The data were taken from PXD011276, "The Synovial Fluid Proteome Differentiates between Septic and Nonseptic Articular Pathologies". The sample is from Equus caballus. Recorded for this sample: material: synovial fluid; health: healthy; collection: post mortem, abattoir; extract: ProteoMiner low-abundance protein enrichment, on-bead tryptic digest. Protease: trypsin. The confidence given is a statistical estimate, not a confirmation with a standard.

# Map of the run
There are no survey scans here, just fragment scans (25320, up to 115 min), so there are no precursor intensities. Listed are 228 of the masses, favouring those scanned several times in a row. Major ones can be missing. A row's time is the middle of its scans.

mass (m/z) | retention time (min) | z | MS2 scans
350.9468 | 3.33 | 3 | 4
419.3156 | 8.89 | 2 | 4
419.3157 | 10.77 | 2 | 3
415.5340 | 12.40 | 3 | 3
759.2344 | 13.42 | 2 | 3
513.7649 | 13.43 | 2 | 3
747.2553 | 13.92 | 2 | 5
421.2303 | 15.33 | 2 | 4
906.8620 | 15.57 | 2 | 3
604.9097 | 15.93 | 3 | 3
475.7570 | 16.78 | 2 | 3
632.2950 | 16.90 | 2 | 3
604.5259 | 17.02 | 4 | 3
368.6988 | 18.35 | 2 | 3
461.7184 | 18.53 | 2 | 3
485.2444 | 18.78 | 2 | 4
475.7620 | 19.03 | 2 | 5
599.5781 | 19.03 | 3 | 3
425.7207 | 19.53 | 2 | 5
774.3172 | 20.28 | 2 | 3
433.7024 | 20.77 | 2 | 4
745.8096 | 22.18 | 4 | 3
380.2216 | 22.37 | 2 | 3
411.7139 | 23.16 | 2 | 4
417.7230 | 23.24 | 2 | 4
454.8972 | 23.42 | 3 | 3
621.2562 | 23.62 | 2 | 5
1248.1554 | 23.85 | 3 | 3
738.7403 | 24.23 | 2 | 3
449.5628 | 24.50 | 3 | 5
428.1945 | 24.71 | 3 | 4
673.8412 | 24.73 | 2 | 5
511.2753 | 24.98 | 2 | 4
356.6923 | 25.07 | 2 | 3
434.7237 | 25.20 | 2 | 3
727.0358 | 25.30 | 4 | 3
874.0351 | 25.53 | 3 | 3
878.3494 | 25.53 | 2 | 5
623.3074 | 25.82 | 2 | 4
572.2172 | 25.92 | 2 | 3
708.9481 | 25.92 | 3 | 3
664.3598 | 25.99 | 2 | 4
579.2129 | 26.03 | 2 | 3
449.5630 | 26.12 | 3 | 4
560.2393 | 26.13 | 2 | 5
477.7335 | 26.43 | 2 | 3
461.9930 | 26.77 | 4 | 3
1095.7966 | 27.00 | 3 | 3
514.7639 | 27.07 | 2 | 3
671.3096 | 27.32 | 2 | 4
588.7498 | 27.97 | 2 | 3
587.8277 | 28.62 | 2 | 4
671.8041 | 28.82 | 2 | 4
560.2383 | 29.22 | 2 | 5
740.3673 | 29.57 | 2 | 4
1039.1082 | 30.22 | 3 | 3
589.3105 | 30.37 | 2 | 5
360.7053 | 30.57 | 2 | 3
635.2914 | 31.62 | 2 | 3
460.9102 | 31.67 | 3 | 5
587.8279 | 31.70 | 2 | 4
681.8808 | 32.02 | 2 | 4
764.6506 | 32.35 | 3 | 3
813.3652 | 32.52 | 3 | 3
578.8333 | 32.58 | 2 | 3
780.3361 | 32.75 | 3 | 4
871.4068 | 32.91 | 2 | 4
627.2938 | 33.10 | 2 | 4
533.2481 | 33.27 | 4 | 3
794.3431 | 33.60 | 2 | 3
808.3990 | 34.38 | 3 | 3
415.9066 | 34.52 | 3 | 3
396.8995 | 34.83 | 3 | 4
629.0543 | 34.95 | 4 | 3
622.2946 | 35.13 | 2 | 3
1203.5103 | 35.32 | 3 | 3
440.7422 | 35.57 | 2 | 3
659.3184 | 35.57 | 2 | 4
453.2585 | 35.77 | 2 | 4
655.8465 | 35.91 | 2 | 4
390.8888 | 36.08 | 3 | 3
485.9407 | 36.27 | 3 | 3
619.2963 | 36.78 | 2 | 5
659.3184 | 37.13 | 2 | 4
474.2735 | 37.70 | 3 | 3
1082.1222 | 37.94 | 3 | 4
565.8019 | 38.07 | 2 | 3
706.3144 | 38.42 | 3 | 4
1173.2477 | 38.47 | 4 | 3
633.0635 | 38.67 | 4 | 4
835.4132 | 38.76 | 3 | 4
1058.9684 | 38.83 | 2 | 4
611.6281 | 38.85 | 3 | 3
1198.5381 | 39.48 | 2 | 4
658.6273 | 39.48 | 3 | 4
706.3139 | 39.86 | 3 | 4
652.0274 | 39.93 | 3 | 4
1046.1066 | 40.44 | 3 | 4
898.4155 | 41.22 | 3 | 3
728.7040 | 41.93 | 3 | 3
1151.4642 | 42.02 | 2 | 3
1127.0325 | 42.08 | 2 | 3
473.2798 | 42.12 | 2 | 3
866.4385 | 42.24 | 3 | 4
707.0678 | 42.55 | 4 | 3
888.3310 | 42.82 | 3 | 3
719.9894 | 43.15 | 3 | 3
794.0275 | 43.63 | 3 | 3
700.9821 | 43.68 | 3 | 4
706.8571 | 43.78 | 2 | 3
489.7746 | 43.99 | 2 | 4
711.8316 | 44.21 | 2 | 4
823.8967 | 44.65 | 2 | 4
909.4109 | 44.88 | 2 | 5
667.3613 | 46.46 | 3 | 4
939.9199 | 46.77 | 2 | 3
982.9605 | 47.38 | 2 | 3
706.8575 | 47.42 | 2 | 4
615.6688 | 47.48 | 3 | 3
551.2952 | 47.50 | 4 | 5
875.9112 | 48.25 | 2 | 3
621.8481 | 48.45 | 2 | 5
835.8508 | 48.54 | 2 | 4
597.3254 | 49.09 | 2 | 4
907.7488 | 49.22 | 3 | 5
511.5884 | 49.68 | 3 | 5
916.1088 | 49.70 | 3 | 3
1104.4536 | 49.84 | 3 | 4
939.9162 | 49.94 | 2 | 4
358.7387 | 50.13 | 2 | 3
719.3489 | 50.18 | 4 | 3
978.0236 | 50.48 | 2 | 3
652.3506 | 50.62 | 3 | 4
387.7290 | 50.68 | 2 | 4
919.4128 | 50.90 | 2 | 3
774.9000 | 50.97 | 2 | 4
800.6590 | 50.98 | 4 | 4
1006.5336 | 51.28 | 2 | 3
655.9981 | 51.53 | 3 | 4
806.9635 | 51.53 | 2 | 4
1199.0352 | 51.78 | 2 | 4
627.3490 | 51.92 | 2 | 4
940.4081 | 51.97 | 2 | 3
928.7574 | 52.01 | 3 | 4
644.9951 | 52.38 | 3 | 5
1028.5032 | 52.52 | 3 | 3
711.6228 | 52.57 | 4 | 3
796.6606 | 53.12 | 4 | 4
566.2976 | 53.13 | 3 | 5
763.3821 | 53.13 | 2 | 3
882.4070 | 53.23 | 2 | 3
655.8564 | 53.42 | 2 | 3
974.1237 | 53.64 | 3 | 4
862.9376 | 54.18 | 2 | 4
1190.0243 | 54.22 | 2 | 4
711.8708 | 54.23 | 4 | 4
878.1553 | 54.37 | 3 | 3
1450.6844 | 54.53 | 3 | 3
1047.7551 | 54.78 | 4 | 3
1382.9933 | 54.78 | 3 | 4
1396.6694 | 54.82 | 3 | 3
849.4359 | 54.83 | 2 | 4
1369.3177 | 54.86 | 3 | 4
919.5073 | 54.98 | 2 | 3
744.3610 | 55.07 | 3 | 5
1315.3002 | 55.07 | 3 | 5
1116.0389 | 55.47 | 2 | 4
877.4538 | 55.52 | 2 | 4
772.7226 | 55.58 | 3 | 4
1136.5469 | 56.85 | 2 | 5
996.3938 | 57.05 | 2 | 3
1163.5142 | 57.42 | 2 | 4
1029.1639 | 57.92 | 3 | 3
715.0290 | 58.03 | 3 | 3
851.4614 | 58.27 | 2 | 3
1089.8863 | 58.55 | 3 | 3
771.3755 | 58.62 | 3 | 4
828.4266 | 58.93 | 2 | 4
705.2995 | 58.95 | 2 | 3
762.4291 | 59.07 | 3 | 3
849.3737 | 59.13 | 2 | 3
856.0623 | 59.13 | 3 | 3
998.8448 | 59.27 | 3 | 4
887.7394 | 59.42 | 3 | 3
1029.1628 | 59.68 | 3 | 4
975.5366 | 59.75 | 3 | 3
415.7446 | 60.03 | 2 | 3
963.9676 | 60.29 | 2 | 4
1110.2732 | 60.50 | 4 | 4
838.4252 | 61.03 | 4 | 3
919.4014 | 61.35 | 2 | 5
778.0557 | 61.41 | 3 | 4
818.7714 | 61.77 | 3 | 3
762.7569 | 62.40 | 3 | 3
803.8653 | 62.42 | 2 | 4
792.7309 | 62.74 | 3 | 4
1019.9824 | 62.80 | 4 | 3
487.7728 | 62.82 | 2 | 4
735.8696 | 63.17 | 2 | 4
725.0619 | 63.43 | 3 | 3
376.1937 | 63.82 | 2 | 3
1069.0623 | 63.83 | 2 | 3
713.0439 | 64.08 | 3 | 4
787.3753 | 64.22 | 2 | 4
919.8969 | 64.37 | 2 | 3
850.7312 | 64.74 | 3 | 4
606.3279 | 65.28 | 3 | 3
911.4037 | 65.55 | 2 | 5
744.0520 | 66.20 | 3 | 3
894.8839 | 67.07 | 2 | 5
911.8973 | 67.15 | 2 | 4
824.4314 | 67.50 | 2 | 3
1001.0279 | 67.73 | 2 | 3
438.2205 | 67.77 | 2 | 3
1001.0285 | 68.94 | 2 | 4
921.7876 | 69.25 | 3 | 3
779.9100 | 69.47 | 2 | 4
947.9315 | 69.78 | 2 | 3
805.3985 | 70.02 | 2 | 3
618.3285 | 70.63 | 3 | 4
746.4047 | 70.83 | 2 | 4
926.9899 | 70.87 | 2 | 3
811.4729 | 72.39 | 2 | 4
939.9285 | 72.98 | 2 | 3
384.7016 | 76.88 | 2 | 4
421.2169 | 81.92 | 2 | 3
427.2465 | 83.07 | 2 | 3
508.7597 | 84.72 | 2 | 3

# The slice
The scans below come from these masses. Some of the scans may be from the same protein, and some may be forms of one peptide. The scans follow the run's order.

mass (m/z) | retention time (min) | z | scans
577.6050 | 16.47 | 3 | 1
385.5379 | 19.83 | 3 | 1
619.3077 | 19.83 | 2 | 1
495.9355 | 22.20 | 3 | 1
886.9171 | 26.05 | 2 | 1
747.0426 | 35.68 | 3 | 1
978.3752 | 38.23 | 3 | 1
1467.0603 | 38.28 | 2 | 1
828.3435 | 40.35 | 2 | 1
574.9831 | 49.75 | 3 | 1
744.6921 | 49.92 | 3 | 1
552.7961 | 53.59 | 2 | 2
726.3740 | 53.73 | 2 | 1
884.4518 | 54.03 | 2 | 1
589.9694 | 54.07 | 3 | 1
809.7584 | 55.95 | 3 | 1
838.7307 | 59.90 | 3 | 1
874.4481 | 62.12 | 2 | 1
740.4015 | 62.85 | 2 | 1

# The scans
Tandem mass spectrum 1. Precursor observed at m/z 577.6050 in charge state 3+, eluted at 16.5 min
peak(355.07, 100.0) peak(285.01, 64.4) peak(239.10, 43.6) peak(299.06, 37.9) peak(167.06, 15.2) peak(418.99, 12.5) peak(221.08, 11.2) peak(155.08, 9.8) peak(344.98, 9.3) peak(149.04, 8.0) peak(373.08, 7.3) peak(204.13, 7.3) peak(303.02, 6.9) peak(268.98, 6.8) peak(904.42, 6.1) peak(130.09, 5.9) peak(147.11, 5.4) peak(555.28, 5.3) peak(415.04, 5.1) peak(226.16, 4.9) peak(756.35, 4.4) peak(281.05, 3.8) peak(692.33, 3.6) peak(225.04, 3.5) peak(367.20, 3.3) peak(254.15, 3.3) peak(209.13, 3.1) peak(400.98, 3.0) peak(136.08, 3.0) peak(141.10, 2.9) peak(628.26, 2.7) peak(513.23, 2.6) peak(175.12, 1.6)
First choice: KPGVSGDDAPDHSTYGK
Match confidence: very likely, 90%
Other possibilities: none found
From: protein kinase C (PRKCD, F7CQM8)
Peak labels:
- y1-NH3, 130.09
- immonium Y, 136.08
- y1, 147.11
- y2, 204.13
- b2-NH3, 209.13
- b2, 226.16
- y3, 367.20
- y5, 555.28
- y6, 692.33
- b8, 756.35
- y8, 904.42

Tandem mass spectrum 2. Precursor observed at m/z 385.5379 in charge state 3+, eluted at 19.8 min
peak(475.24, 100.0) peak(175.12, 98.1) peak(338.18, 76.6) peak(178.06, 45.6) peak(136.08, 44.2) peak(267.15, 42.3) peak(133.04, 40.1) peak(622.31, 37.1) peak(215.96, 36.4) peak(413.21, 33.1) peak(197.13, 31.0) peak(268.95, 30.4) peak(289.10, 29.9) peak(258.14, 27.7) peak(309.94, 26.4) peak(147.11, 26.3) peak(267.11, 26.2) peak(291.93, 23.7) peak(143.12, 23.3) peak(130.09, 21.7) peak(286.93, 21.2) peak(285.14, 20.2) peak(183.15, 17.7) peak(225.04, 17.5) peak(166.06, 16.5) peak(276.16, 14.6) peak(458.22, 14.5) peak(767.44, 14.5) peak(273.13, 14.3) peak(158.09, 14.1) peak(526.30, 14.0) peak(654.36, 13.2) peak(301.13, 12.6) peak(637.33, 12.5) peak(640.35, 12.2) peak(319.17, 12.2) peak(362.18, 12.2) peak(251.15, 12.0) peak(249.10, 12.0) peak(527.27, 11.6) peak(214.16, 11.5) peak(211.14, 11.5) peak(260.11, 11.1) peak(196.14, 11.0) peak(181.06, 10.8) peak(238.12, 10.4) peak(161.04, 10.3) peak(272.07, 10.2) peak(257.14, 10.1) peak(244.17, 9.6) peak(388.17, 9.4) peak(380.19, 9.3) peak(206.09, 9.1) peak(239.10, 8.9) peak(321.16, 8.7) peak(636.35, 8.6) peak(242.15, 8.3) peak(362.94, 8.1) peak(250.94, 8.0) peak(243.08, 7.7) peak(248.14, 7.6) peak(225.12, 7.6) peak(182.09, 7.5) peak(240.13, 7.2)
First choice: VC[Carbamidomethyl]QIQIHEK
Match confidence: near certain, 99%
Other possibilities: none found
From: Antiviral innate immune response receptor RIG-I (RIGI, A0A9L0TQS8)
Peak labels:
- y1-NH3, 130.09
- immonium C(cam), 133.04
- y1, 147.11
- y2-H2O, 258.14
- b2, 260.11
- y2, 276.16
- y5-NH3++, 319.17
- b3, 388.17
- y3, 413.21
- y4, 526.30
- y5-H2O, 636.35
- y5-NH3, 637.33
- y5, 654.36
- y6, 767.44

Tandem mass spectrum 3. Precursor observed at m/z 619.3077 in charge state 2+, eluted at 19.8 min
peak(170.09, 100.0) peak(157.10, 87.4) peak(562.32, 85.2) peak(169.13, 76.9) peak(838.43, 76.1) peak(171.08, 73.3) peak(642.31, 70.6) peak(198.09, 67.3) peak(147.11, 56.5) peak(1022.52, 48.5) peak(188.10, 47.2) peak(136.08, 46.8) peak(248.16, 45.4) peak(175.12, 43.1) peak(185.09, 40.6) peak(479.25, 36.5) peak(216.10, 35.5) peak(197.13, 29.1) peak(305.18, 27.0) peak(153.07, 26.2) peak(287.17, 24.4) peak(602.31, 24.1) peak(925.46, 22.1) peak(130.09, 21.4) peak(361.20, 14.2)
First choice: QSPSPVYSSSAK
Match confidence: near certain, 99%
Other possibilities: none found
From: Paxillin (PXN, A0A3Q2ICH4)
Peak labels:
- y1-NH3, 130.09
- immonium Y, 136.08
- y1, 147.11
- int SP-CO, 157.10
- int PV-CO, 169.13
- int SP, 185.09
- a2, 188.10
- int PV, 197.13
- b2-H2O, 198.09
- b2, 216.10
- y3-H2O, 287.17
- y3, 305.18
- y5, 479.25
- y6, 642.31
- y8, 838.43
- y9, 925.46
- y10, 1022.52

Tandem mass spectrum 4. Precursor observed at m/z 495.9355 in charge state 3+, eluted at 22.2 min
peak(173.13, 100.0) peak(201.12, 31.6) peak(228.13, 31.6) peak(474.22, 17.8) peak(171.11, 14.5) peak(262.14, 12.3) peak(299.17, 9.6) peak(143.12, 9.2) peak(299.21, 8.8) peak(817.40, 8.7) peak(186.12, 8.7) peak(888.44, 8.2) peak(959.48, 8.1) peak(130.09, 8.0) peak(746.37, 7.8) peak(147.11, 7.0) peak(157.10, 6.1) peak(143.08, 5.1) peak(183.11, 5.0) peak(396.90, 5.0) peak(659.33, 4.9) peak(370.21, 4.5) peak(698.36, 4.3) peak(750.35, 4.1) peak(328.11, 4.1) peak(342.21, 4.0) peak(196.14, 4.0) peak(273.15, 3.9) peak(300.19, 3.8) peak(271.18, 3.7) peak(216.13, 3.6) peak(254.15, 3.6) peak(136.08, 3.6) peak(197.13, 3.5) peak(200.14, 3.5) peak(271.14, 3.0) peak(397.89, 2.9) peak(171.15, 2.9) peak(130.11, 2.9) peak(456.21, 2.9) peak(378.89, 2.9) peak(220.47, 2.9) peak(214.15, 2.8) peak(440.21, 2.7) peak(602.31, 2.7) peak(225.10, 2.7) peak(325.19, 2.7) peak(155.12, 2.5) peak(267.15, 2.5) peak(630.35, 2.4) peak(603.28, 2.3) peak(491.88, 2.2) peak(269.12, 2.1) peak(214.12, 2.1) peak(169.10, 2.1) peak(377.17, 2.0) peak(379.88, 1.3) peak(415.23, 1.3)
First choice: TVVAGVAAASGKPDDK
Match confidence: near certain, 99%
Other possibilities: none found
From: Calpastatin (CAST, A0A3Q2LD09)
Peak labels:
- y1-NH3, 130.09
- int AA, 143.08
- int VA-CO, 143.12
- y1, 147.11
- int GV, 157.10
- int VA, 171.11
- a2, 173.13
- b2-H2O, 183.11
- int GK, 186.12
- b2, 201.12
- int AAA, 214.12
- int VAG, 228.13
- y2, 262.14
- int SGK, 273.15
- int AGVA, 299.17
- b3, 300.19
- int PDD, 328.11
- int SGKP, 370.21
- y3, 377.17
- y4-H2O, 456.21
- y4, 474.22
- y5, 602.31
- y6, 659.33
- y7, 746.37
- y8, 817.40
- y9, 888.44
- y10, 959.48

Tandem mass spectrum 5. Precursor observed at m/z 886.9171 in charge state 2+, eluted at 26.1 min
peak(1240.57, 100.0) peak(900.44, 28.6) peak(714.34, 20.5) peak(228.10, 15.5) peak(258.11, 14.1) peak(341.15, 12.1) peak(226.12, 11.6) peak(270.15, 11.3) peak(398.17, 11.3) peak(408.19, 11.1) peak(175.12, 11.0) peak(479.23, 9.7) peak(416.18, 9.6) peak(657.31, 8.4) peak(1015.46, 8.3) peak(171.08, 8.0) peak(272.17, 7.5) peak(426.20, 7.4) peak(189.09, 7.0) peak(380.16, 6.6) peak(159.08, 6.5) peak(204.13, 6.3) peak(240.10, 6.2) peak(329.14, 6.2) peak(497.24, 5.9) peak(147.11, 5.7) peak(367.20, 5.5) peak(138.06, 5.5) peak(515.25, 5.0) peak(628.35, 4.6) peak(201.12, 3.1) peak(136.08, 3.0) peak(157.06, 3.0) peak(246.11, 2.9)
First choice: TSSASVPQDSVGPQC[Carbamidomethyl]PR
Match confidence: near certain, 99%
Other possibilities: none found
From: Paxillin (PXN, A0A3Q2ICH4)
Peak labels:
- int SA, 159.08
- b2-H2O, 171.08
- y1, 175.12
- b2, 189.09
- int PQ, 226.12
- int SSA-H2O, 228.10
- int SSA, 246.11
- b3-H2O, 258.11
- y2, 272.17
- b4-H2O, 329.14
- int PQD, 341.15
- b5-H2O, 416.18
- b6-H2O, 515.25
- y5, 657.31
- y6, 714.34
- y8, 900.44
- y9, 1015.46
- y11, 1240.57

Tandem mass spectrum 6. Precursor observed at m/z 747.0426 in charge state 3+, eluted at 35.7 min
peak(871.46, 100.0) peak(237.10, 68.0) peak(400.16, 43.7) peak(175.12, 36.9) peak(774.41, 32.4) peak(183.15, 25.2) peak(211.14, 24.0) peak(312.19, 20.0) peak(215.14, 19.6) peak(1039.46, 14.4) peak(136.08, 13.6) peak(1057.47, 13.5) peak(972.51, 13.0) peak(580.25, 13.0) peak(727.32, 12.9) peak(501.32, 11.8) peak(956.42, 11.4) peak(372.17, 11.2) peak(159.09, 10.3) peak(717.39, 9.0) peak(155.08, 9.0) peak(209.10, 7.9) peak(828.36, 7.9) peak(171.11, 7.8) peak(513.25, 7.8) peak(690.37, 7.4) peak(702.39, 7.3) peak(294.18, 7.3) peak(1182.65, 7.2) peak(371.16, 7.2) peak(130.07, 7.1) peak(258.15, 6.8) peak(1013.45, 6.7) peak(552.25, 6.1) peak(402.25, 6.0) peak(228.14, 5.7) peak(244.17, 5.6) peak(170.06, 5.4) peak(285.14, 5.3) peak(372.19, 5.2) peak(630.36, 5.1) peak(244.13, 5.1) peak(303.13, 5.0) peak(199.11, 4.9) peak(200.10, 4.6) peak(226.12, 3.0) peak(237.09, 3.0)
First choice: GAQADHFTQTPLTPGSEVQVR
Match confidence: near certain, 99%
Other possibilities: none found
From: Alanyl-tRNA editing protein Aarsd1 (AARSD1, A0A9L0RPV6)
Peak labels:
- int PG, 155.08
- int TP-CO, 171.11
- y1, 175.12
- int PL-CO, 183.15
- int TP, 199.11
- int AQ, 200.10
- int PL, 211.14
- int LT, 215.14
- int VQ, 228.14
- int HF, 285.14
- int TPL-H2O, 294.18
- int TPL, 312.19
- int PGSE, 371.16
- int DHF, 400.16
- y3, 402.25
- y4, 501.32
- a6, 552.25
- b6, 580.25
- y5, 630.36
- y6, 717.39
- b7, 727.32
- y7, 774.41
- b8, 828.36
- y8, 871.46
- b9, 956.42
- y9, 972.51
- b10-H2O, 1039.46
- b10, 1057.47
- y11, 1182.65

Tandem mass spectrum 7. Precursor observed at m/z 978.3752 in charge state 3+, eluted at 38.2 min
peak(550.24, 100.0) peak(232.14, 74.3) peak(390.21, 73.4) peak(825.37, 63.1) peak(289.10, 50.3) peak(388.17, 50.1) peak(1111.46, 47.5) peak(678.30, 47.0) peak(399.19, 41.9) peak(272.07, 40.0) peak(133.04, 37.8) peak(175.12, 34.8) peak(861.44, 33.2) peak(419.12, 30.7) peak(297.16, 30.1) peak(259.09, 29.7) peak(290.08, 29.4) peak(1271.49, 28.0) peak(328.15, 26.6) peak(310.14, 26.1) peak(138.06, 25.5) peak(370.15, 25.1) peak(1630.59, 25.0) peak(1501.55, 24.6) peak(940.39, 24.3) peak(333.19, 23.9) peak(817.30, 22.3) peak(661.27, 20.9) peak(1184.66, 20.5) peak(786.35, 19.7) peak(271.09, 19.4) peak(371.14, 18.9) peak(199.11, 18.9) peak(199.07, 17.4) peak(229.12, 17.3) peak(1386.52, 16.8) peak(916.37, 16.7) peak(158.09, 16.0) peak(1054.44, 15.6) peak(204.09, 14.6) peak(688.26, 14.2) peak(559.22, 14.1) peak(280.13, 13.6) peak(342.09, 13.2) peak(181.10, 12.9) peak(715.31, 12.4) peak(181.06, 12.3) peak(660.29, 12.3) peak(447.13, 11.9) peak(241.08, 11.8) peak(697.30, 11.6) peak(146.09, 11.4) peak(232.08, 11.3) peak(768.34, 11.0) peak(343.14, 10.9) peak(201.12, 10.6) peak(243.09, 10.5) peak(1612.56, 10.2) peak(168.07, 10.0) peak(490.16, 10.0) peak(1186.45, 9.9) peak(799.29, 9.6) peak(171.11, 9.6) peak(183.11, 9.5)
First choice: QC[Carbamidomethyl]VPTEAC[Carbamidomethyl]EEVEDDC[Carbamidomethyl]GNDFQC[Carbamidomethyl]GTGR
Match confidence: near certain, 99%
Other possibilities: none found
From: Complement component C9 (C9, P48770)
Peak labels:
- immonium C(cam), 133.04
- y1-NH3, 158.09
- int PT-CO, 171.11
- y1, 175.12
- int PT-H2O, 181.10
- int PT, 199.11
- int EV-CO, 201.12
- int EV, 229.12
- int AC[Carbamidomethyl], 232.08
- y2, 232.14
- int EE-H2O, 241.08
- int EE, 259.09
- b2-H2O, 271.09
- b2-NH3, 272.07
- b2, 289.10
- int C[Carbamidomethyl]E, 290.08
- int PTE-H2O, 310.14
- int PTE, 328.15
- y3, 333.19
- b3-H2O, 370.15
- b3-NH3, 371.14
- b3, 388.17
- y4, 390.21
- int PTEA, 399.19
- int C[Carbamidomethyl]EE, 419.12
- int DC[Carbamidomethyl]GN, 447.13
- int EAC[Carbamidomethyl]E, 490.16
- y5, 550.24
- int PTEAC[Carbamidomethyl], 559.22
- y6-H2O, 660.29
- y6-NH3, 661.27
- y6, 678.30
- int PTEAC[Carbamidomethyl]E, 688.26
- b6-H2O, 697.30
- b6, 715.31
- b7-H2O, 768.34
- b7, 786.35
- y7, 825.37
- y8, 940.39
- y9, 1054.44
- y10, 1111.46
- b10-H2O, 1186.45
- y11, 1271.49
- y12, 1386.52
- y13, 1501.55
- y14, 1630.59

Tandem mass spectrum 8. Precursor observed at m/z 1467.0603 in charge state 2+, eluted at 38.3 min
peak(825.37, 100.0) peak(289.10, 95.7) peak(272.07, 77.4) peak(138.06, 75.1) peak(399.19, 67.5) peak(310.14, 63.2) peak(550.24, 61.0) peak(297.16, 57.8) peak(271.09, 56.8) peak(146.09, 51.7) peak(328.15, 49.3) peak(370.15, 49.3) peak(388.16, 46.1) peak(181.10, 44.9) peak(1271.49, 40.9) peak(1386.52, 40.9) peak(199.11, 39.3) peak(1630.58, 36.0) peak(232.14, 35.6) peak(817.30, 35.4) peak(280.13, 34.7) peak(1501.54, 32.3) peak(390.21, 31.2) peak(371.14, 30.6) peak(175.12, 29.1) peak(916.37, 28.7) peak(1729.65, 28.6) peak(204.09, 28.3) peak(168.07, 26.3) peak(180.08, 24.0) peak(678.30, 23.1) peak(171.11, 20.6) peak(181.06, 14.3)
The same neutral mass as scan 7, at another charge and at about the same time. Recurring here: scan 7's y4, y5, y6, y7, y11, y12, y13 and y14.
First choice: QC[Carbamidomethyl]VPTEAC[Carbamidomethyl]EEVEDDC[Carbamidomethyl]GNDFQC[Carbamidomethyl]GTGR
Match confidence: near certain, 99%
Other possibilities: none found
From: Complement component C9 (C9, P48770)
Peak labels:
- int PT-CO, 171.11
- y1, 175.12
- int PT-H2O, 181.10
- int PT, 199.11
- y2, 232.14
- b2-H2O, 271.09
- b2-NH3, 272.07
- b2, 289.10
- int PTE-H2O, 310.14
- int PTE, 328.15
- b3-H2O, 370.15
- b3-NH3, 371.14
- b3, 388.16
- y4, 390.21
- int PTEA, 399.19
- y5, 550.24
- y6, 678.30
- y7, 825.37
- y11, 1271.49
- y12, 1386.52
- y13, 1501.54
- y14, 1630.58
- y15, 1729.65

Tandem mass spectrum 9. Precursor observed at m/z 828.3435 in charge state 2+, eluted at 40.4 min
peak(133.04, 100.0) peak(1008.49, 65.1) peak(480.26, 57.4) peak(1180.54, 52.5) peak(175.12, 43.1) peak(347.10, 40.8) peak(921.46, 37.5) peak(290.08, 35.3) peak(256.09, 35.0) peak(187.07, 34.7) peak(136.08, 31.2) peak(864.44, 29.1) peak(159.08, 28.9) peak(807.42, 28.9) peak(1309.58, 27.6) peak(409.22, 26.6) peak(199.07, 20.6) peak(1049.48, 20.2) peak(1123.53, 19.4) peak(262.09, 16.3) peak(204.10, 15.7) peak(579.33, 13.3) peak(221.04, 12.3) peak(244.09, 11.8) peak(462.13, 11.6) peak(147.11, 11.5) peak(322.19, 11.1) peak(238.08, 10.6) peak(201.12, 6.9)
First choice: DAC[Carbamidomethyl]EGDSGGPMVASFR
Match confidence: near certain, 99%
Other possibilities: none found
From: Vitamin K-dependent protein C (PROC, A0A3Q2HDL4)
Peak labels:
- immonium C(cam), 133.04
- a2, 159.08
- y1, 175.12
- b2, 187.07
- int C[Carbamidomethyl]E-CO, 262.09
- int C[Carbamidomethyl]E, 290.08
- y2, 322.19
- b3, 347.10
- y3, 409.22
- int C[Carbamidomethyl]EGD, 462.13
- y4, 480.26
- y5, 579.33
- y7, 807.42
- y8, 864.44
- y9, 921.46
- y10, 1008.49
- y11, 1123.53
- y12, 1180.54
- y13, 1309.58

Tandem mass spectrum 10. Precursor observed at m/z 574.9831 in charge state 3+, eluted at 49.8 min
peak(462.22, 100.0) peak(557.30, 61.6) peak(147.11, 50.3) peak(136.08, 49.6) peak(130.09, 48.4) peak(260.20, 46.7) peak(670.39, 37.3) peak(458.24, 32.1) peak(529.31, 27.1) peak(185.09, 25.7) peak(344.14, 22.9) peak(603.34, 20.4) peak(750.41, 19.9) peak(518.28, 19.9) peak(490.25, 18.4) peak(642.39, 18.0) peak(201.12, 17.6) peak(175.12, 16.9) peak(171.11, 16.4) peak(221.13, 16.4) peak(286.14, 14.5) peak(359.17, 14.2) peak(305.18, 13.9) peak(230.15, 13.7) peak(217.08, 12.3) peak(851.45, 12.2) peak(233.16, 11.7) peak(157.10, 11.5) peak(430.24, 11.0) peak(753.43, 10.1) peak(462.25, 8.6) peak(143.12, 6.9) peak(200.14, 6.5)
First choice: SRDVVLTTTFLDDIK
Match confidence: near certain, 99%
Other possibilities: none found
From: Complement component C9 (C9, P48770)
Peak labels:
- y1-NH3, 130.09
- y1, 147.11
- y2, 260.20
- int LDD, 344.14
- b3, 359.17
- a4, 430.24
- b4, 458.24
- y4, 490.25
- y9-H2O++, 518.28
- a5, 529.31
- b5, 557.30
- y5, 603.34
- a6, 642.39
- b6, 670.39
- y6, 750.41
- b7-H2O, 753.43
- y7, 851.45

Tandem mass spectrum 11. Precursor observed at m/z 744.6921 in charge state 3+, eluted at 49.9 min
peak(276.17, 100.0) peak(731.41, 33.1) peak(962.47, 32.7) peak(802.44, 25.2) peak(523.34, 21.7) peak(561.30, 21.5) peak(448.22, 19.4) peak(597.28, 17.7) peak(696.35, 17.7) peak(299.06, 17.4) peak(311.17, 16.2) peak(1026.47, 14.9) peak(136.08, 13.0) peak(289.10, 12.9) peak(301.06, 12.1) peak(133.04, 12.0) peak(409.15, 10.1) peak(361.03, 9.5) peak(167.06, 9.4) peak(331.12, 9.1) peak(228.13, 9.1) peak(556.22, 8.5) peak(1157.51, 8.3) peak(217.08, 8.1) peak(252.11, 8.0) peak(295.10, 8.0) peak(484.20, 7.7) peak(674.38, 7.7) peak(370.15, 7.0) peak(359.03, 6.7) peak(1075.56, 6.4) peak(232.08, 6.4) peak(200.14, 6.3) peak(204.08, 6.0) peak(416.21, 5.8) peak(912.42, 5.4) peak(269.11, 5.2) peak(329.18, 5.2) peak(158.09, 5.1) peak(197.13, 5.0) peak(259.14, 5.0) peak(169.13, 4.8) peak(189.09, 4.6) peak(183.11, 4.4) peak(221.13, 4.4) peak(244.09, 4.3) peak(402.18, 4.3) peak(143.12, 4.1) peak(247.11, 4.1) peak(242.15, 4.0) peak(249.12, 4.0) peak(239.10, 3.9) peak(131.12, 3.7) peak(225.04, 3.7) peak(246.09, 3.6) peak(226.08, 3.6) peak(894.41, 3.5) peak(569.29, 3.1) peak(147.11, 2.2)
First choice: TMHNLVSENMLC[Carbamidomethyl]AGILGDTR
Match confidence: near certain, 99%
Other possibilities: none found
From: Vitamin K-dependent protein C (PROC, A0A3Q2HDL4)
Peak labels:
- immonium C(cam), 133.04
- y1-NH3, 158.09
- int SE-CO, 189.09
- int NL-CO, 200.14
- int C[Carbamidomethyl]A-CO, 204.08
- int SE, 217.08
- int EN-H2O, 226.08
- int NL, 228.13
- int C[Carbamidomethyl]A, 232.08
- int AGI, 242.15
- int EN, 244.09
- int NM, 246.09
- int HN, 252.11
- y2-NH3, 259.14
- y2, 276.17
- int C[Carbamidomethyl]AG, 289.10
- y6-NH3++, 329.18
- int SEN, 331.12
- b3, 370.15
- int LC[Carbamidomethyl]AG, 402.18
- y4, 448.22
- b4, 484.20
- y5, 561.30
- a5, 569.29
- b5, 597.28
- y6, 674.38
- b6, 696.35
- y7, 731.41
- y8, 802.44
- b8-H2O, 894.41
- b8, 912.42
- y9, 962.47
- b9, 1026.47
- y10, 1075.56
- b10, 1157.51

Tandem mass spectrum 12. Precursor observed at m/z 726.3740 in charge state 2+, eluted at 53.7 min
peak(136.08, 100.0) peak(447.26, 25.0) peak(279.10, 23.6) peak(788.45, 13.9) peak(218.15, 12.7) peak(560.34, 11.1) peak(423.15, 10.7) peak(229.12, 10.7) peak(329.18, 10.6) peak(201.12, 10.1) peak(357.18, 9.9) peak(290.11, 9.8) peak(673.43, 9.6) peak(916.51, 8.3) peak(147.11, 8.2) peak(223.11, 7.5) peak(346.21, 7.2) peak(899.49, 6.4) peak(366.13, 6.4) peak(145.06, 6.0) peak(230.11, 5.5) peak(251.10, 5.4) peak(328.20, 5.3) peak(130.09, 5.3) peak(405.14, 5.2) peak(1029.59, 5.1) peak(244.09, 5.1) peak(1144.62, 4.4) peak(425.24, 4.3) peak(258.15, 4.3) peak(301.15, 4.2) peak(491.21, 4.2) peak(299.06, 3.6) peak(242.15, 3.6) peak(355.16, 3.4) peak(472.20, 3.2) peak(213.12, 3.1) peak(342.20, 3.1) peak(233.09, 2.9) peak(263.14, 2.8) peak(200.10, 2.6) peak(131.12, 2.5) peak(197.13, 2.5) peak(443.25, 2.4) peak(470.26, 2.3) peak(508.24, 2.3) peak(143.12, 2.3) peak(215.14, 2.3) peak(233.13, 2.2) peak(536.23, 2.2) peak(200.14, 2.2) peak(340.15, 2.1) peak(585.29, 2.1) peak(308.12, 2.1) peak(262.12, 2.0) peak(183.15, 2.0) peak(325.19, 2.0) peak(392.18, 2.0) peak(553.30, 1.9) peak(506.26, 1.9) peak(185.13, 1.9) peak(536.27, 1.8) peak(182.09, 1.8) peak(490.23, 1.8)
First choice: GSYDLQDLLTQAK
Match confidence: near certain, 99%
Other possibilities: none found
From: Angiotensinogen (AGT, F6W4R2)
Peak labels:
- y1-NH3, 130.09
- immonium Y, 136.08
- b2, 145.06
- y1, 147.11
- int LT-H2O, 197.13
- int QA, 200.10
- y2-H2O, 200.14
- y2-NH3, 201.12
- int LT, 215.14
- y2, 218.15
- int SY-CO, 223.11
- int DL, 229.12
- int TQ, 230.11
- int SY-H2O, 233.09
- int LQ, 242.15
- int QD, 244.09
- int SY, 251.10
- int YD, 279.10
- b3-H2O, 290.11
- int TQA, 301.15
- b3, 308.12
- y3-H2O, 328.20
- y3-NH3, 329.18
- int DLL, 342.20
- y3, 346.21
- int DLQ, 357.18
- int SYD, 366.13
- int YDL, 392.18
- b4-H2O, 405.14
- b4, 423.15
- int DLLT, 443.25
- y4, 447.26
- int LQDL, 470.26
- int DLQD, 472.20
- a5, 508.24
- b5, 536.23
- y5, 560.34
- y6, 673.43
- y7, 788.45
- y8-NH3, 899.49
- y8, 916.51
- y9, 1029.59
- y10, 1144.62

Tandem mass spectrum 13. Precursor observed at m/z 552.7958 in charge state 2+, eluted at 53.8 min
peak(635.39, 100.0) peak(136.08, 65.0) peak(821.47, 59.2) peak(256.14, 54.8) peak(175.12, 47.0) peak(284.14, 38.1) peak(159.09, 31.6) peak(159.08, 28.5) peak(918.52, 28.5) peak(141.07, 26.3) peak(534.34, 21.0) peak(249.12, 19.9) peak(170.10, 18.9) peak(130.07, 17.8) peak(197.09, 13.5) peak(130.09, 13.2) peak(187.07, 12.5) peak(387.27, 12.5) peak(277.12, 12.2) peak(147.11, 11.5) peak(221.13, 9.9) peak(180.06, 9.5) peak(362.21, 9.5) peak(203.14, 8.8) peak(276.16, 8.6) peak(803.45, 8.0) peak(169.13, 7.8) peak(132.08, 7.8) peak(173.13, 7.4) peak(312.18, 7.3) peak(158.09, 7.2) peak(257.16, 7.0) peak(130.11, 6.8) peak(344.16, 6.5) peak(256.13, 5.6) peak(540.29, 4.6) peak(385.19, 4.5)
First choice: GEPWTFLVR
Match confidence: near certain, 99%
Other possibilities: none found
From: Tyrosine-protein phosphatase non-receptor type (PTPN6, F6U9W6)
Peak labels:
- y1-NH3, 158.09
- a2, 159.08
- immonium W, 159.09
- y1, 175.12
- b2, 187.07
- int TF-CO, 221.13
- int TF, 249.12
- a3, 256.13
- int PW-CO, 256.14
- y2-NH3, 257.16
- int PW, 284.14
- int TFL, 362.21
- int PWT, 385.19
- y3, 387.27
- y4, 534.34
- y5, 635.39
- y6-H2O, 803.45
- y6, 821.47
- y7, 918.52

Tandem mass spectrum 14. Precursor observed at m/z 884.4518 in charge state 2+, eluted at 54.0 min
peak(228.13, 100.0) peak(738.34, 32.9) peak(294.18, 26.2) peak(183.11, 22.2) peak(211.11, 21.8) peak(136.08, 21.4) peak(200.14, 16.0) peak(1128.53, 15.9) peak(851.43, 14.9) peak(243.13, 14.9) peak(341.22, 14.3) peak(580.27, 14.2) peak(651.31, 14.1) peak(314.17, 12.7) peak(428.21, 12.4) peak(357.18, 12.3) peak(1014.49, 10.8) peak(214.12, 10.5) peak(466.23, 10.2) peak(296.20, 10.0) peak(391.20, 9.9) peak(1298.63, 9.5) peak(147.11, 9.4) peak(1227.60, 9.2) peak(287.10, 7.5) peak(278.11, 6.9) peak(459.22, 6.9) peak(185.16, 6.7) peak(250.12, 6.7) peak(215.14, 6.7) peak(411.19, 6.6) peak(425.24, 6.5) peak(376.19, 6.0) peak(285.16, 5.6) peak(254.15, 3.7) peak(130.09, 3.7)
First choice: LNLEAVNYLSANGDFK
Match confidence: near certain, 99%
Other possibilities: none found
From: Galectin (A0A9L0RP68)
Peak labels:
- y1-NH3, 130.09
- immonium Y, 136.08
- y1, 147.11
- a2, 200.14
- b2-NH3, 211.11
- int VN, 214.12
- int LE-CO, 215.14
- b2, 228.13
- int LE, 243.13
- int NY-CO, 250.12
- int NY, 278.11
- int AVN, 285.16
- int NGD, 287.10
- y2, 294.18
- int LEA, 314.17
- b3, 341.22
- int NLE, 357.18
- y3-H2O, 391.20
- int NLEA, 428.21
- y4, 466.23
- y5, 580.27
- y6, 651.31
- y7, 738.34
- y8, 851.43
- y9, 1014.49
- y10, 1128.53
- y11, 1227.60
- y12, 1298.63

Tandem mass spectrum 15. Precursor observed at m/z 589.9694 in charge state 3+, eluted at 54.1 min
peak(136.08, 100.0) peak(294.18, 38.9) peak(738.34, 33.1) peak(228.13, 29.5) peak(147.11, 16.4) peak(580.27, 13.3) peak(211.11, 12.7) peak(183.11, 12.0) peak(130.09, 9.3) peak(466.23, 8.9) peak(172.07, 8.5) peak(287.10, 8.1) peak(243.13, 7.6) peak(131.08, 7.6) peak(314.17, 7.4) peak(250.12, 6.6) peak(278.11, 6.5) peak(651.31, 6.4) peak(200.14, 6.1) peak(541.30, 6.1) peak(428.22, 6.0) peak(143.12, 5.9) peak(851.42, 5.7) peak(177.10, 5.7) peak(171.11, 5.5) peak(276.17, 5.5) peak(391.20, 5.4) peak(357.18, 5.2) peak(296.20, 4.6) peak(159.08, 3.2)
Same neutral mass as scan 14, at another charge and at about the same time. Shared peaks include that scan's b2, y1, y2, y4, y5, y6, y7 and y8.
First choice: LNLEAVNYLSANGDFK
Match confidence: near certain, 99%
Other possibilities: none found
From: Galectin (A0A9L0RP68)
Peak labels:
- y1-NH3, 130.09
- int SA-CO, 131.08
- immonium Y, 136.08
- int AV-CO, 143.12
- y1, 147.11
- int SA, 159.08
- int AV, 171.11
- int NG, 172.07
- a2, 200.14
- b2-NH3, 211.11
- b2, 228.13
- int LE, 243.13
- int NY-CO, 250.12
- y2-H2O, 276.17
- int NY, 278.11
- int NGD, 287.10
- y2, 294.18
- int LEA, 314.17
- int NLE, 357.18
- y3-H2O, 391.20
- int NLEA, 428.22
- y4, 466.23
- b5, 541.30
- y5, 580.27
- y6, 651.31
- y7, 738.34
- y8, 851.42

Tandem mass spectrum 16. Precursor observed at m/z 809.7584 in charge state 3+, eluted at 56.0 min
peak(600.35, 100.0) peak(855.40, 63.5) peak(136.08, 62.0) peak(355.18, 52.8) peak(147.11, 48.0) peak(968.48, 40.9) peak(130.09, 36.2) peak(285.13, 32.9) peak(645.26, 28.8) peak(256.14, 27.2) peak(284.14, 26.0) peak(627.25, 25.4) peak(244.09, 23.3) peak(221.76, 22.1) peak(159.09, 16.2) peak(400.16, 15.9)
First choice: FHDASSPLLISGTSATELPWAVK
Match confidence: very likely, 90%
Other possibilities: none found
From: Epidermal growth factor receptor substrate 15 (EPS15, F6WFQ1)
Peak labels:
- y1-NH3, 130.09
- y1, 147.11
- immonium W, 159.09
- int PW-CO, 256.14
- int PW, 284.14
- b2, 285.13
- int PWA, 355.18
- b3, 400.16
- y5, 600.35
- b6-H2O, 627.25
- b6, 645.26
- b8, 855.40
- b9, 968.48

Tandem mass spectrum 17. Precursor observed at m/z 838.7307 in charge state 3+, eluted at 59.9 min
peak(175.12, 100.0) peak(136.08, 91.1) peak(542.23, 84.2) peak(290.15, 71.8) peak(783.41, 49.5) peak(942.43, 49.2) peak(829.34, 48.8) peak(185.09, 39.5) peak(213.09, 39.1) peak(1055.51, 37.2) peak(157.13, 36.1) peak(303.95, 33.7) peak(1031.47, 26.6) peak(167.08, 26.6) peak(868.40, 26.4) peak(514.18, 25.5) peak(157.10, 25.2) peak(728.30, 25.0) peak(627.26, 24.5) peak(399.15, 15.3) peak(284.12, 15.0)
First choice: LPDADDIQYPSMLLLTADHDDR
Match confidence: very likely, 90%
Other possibilities: none found
From: Prolyl endopeptidase (PREP, F6YNM7)
Peak labels:
- immonium Y, 136.08
- int PS-CO, 157.10
- int PS-H2O, 167.08
- y1, 175.12
- int PS, 185.09
- int PD, 213.09
- int PDA, 284.12
- y2, 290.15
- int PDAD, 399.15
- int PDADD, 514.18
- y4, 542.23
- b6, 627.26
- y6, 728.30
- y7, 829.34
- b8, 868.40
- y8, 942.43
- b9, 1031.47
- y9, 1055.51

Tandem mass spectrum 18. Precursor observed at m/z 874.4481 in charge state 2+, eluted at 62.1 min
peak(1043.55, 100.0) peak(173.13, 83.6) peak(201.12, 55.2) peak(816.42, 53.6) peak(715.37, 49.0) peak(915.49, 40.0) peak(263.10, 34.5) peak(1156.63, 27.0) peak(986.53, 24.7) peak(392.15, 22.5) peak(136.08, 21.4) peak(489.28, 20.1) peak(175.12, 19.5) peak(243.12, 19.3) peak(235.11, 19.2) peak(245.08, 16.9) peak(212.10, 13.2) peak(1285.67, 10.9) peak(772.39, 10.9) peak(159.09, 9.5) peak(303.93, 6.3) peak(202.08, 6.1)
First choice: SIFDELGAVTPENLSR
Match confidence: near certain, 99%
Other possibilities: none found
From: Antiviral innate immune response receptor RIG-I (RIGI, A0A9L0TQS8)
Peak labels:
- a2, 173.13
- y1, 175.12
- b2, 201.12
- int FD-CO, 235.11
- int DE, 245.08
- int FD, 263.10
- int FDE, 392.15
- y4, 489.28
- y6, 715.37
- y7, 816.42
- y8, 915.49
- y9, 986.53
- y10, 1043.55
- y11, 1156.63
- y12, 1285.67

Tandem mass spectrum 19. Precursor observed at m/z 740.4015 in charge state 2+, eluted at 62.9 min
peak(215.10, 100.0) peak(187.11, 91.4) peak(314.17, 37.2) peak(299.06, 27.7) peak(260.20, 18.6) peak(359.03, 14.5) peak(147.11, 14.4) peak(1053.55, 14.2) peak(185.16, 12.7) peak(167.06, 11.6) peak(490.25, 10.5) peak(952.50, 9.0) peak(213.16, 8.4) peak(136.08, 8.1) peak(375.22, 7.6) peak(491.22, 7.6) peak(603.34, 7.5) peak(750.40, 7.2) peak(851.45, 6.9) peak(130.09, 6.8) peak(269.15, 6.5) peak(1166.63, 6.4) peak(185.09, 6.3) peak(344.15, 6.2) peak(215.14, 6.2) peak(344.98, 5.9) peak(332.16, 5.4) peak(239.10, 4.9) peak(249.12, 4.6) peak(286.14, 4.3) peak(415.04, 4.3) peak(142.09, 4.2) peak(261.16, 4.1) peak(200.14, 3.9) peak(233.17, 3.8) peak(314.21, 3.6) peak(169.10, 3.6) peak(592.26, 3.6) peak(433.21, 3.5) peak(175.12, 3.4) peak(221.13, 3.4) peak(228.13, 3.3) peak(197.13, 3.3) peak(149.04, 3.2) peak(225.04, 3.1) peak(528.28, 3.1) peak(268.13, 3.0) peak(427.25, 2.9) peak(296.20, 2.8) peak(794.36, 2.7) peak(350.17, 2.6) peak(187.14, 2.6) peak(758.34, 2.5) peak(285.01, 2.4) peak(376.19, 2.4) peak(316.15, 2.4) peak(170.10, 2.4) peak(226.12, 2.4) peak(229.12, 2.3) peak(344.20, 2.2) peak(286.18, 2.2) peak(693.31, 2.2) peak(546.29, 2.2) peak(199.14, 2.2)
Compared with scan 10, this peptide measures about 243.14 Da lighter. Recurring here: that scan's y1, y2, y4, y5, y6 and y7. Moved by the same mass: scan 10's b4 to 215.10 (b2 here), b5 to 314.17 (b3 here), b6 to 427.25 (b4 here).
First choice: DVVLTTTFLDDIK
Match confidence: near certain, 99%
Other possibilities: none found
From: Complement component C9 (C9, P48770)
Peak labels:
- y1-NH3, 130.09
- y1, 147.11
- int VL-CO, 185.16
- a2, 187.11
- int LT-CO, 187.14
- int LT-H2O, 197.13
- int VV, 199.14
- int VL, 213.16
- b2, 215.10
- int LT, 215.14
- int TF-CO, 221.13
- int LD, 229.12
- int FL-CO, 233.17
- int TF, 249.12
- y2, 260.20
- int FL, 261.16
- a3, 286.18
- int VLT-H2O, 296.20
- b3, 314.17
- int VLT, 314.21
- int TTF-H2O, 332.16
- int LDD, 344.15
- int TTF, 350.17
- y3, 375.22
- int FLD, 376.19
- b4, 427.25
- y4, 490.25
- int FLDD, 491.22
- y5, 603.34
- y6, 750.40
- y7, 851.45
- y8, 952.50
- y9, 1053.55
- y10, 1166.63

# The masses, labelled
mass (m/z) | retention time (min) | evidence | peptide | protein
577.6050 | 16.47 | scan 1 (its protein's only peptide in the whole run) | KPGVSGDDAPDHSTYGK | PRKCD (rests on one peptide)
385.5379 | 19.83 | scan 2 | VC[Carbamidomethyl]QIQIHEK | RIGI
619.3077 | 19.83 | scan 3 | QSPSPVYSSSAK | PXN
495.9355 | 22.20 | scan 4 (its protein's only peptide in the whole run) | TVVAGVAAASGKPDDK | CAST (rests on one peptide)
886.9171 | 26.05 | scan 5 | TSSASVPQDSVGPQC[Carbamidomethyl]PR | PXN
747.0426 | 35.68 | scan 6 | GAQADHFTQTPLTPGSEVQVR | AARSD1
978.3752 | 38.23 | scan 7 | QC[Carbamidomethyl]VPTEAC[Carbamidomethyl]EEVEDDC[Carbamidomethyl]GNDFQC[Carbamidomethyl]GTGR | C9
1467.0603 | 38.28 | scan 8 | QC[Carbamidomethyl]VPTEAC[Carbamidomethyl]EEVEDDC[Carbamidomethyl]GNDFQC[Carbamidomethyl]GTGR | C9
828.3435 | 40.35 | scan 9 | DAC[Carbamidomethyl]EGDSGGPMVASFR | PROC
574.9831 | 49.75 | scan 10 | SRDVVLTTTFLDDIK | C9
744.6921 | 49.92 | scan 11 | TMHNLVSENMLC[Carbamidomethyl]AGILGDTR | PROC
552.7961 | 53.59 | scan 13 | GEPWTFLVR | PTPN6
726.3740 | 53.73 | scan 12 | GSYDLQDLLTQAK | AGT
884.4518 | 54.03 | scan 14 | LNLEAVNYLSANGDFK | Galectin (A0A9L0RP68)
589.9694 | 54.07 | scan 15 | LNLEAVNYLSANGDFK | Galectin (A0A9L0RP68)
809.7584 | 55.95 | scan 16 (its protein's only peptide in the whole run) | FHDASSPLLISGTSATELPWAVK | EPS15 (rests on one peptide)
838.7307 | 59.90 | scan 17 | LPDADDIQYPSMLLLTADHDDR | PREP
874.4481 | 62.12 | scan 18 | SIFDELGAVTPENLSR | RIGI
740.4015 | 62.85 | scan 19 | DVVLTTTFLDDIK | C9

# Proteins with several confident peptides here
- Scans 2 and 18: 2 peptides of Antiviral innate immune response receptor RIG-I (RIGI, A0A9L0TQS8). These scans cover residues 579-594 and 876-884 of its 1021 residues.
- Scans 3 and 5: 2 peptides of Paxillin (PXN, A0A3Q2ICH4). These scans cover residues 82-110 of its 1068 residues.
- Scans 7, 8, 10 and 19: 3 peptides of Complement component C9 (C9, P48770). These scans cover residues 87-111 and 310-324 of its 547 residues.
- Scans 9 and 11: 2 peptides of Vitamin K-dependent protein C (PROC, A0A3Q2HDL4). These scans cover residues 393-428 of its 478 residues.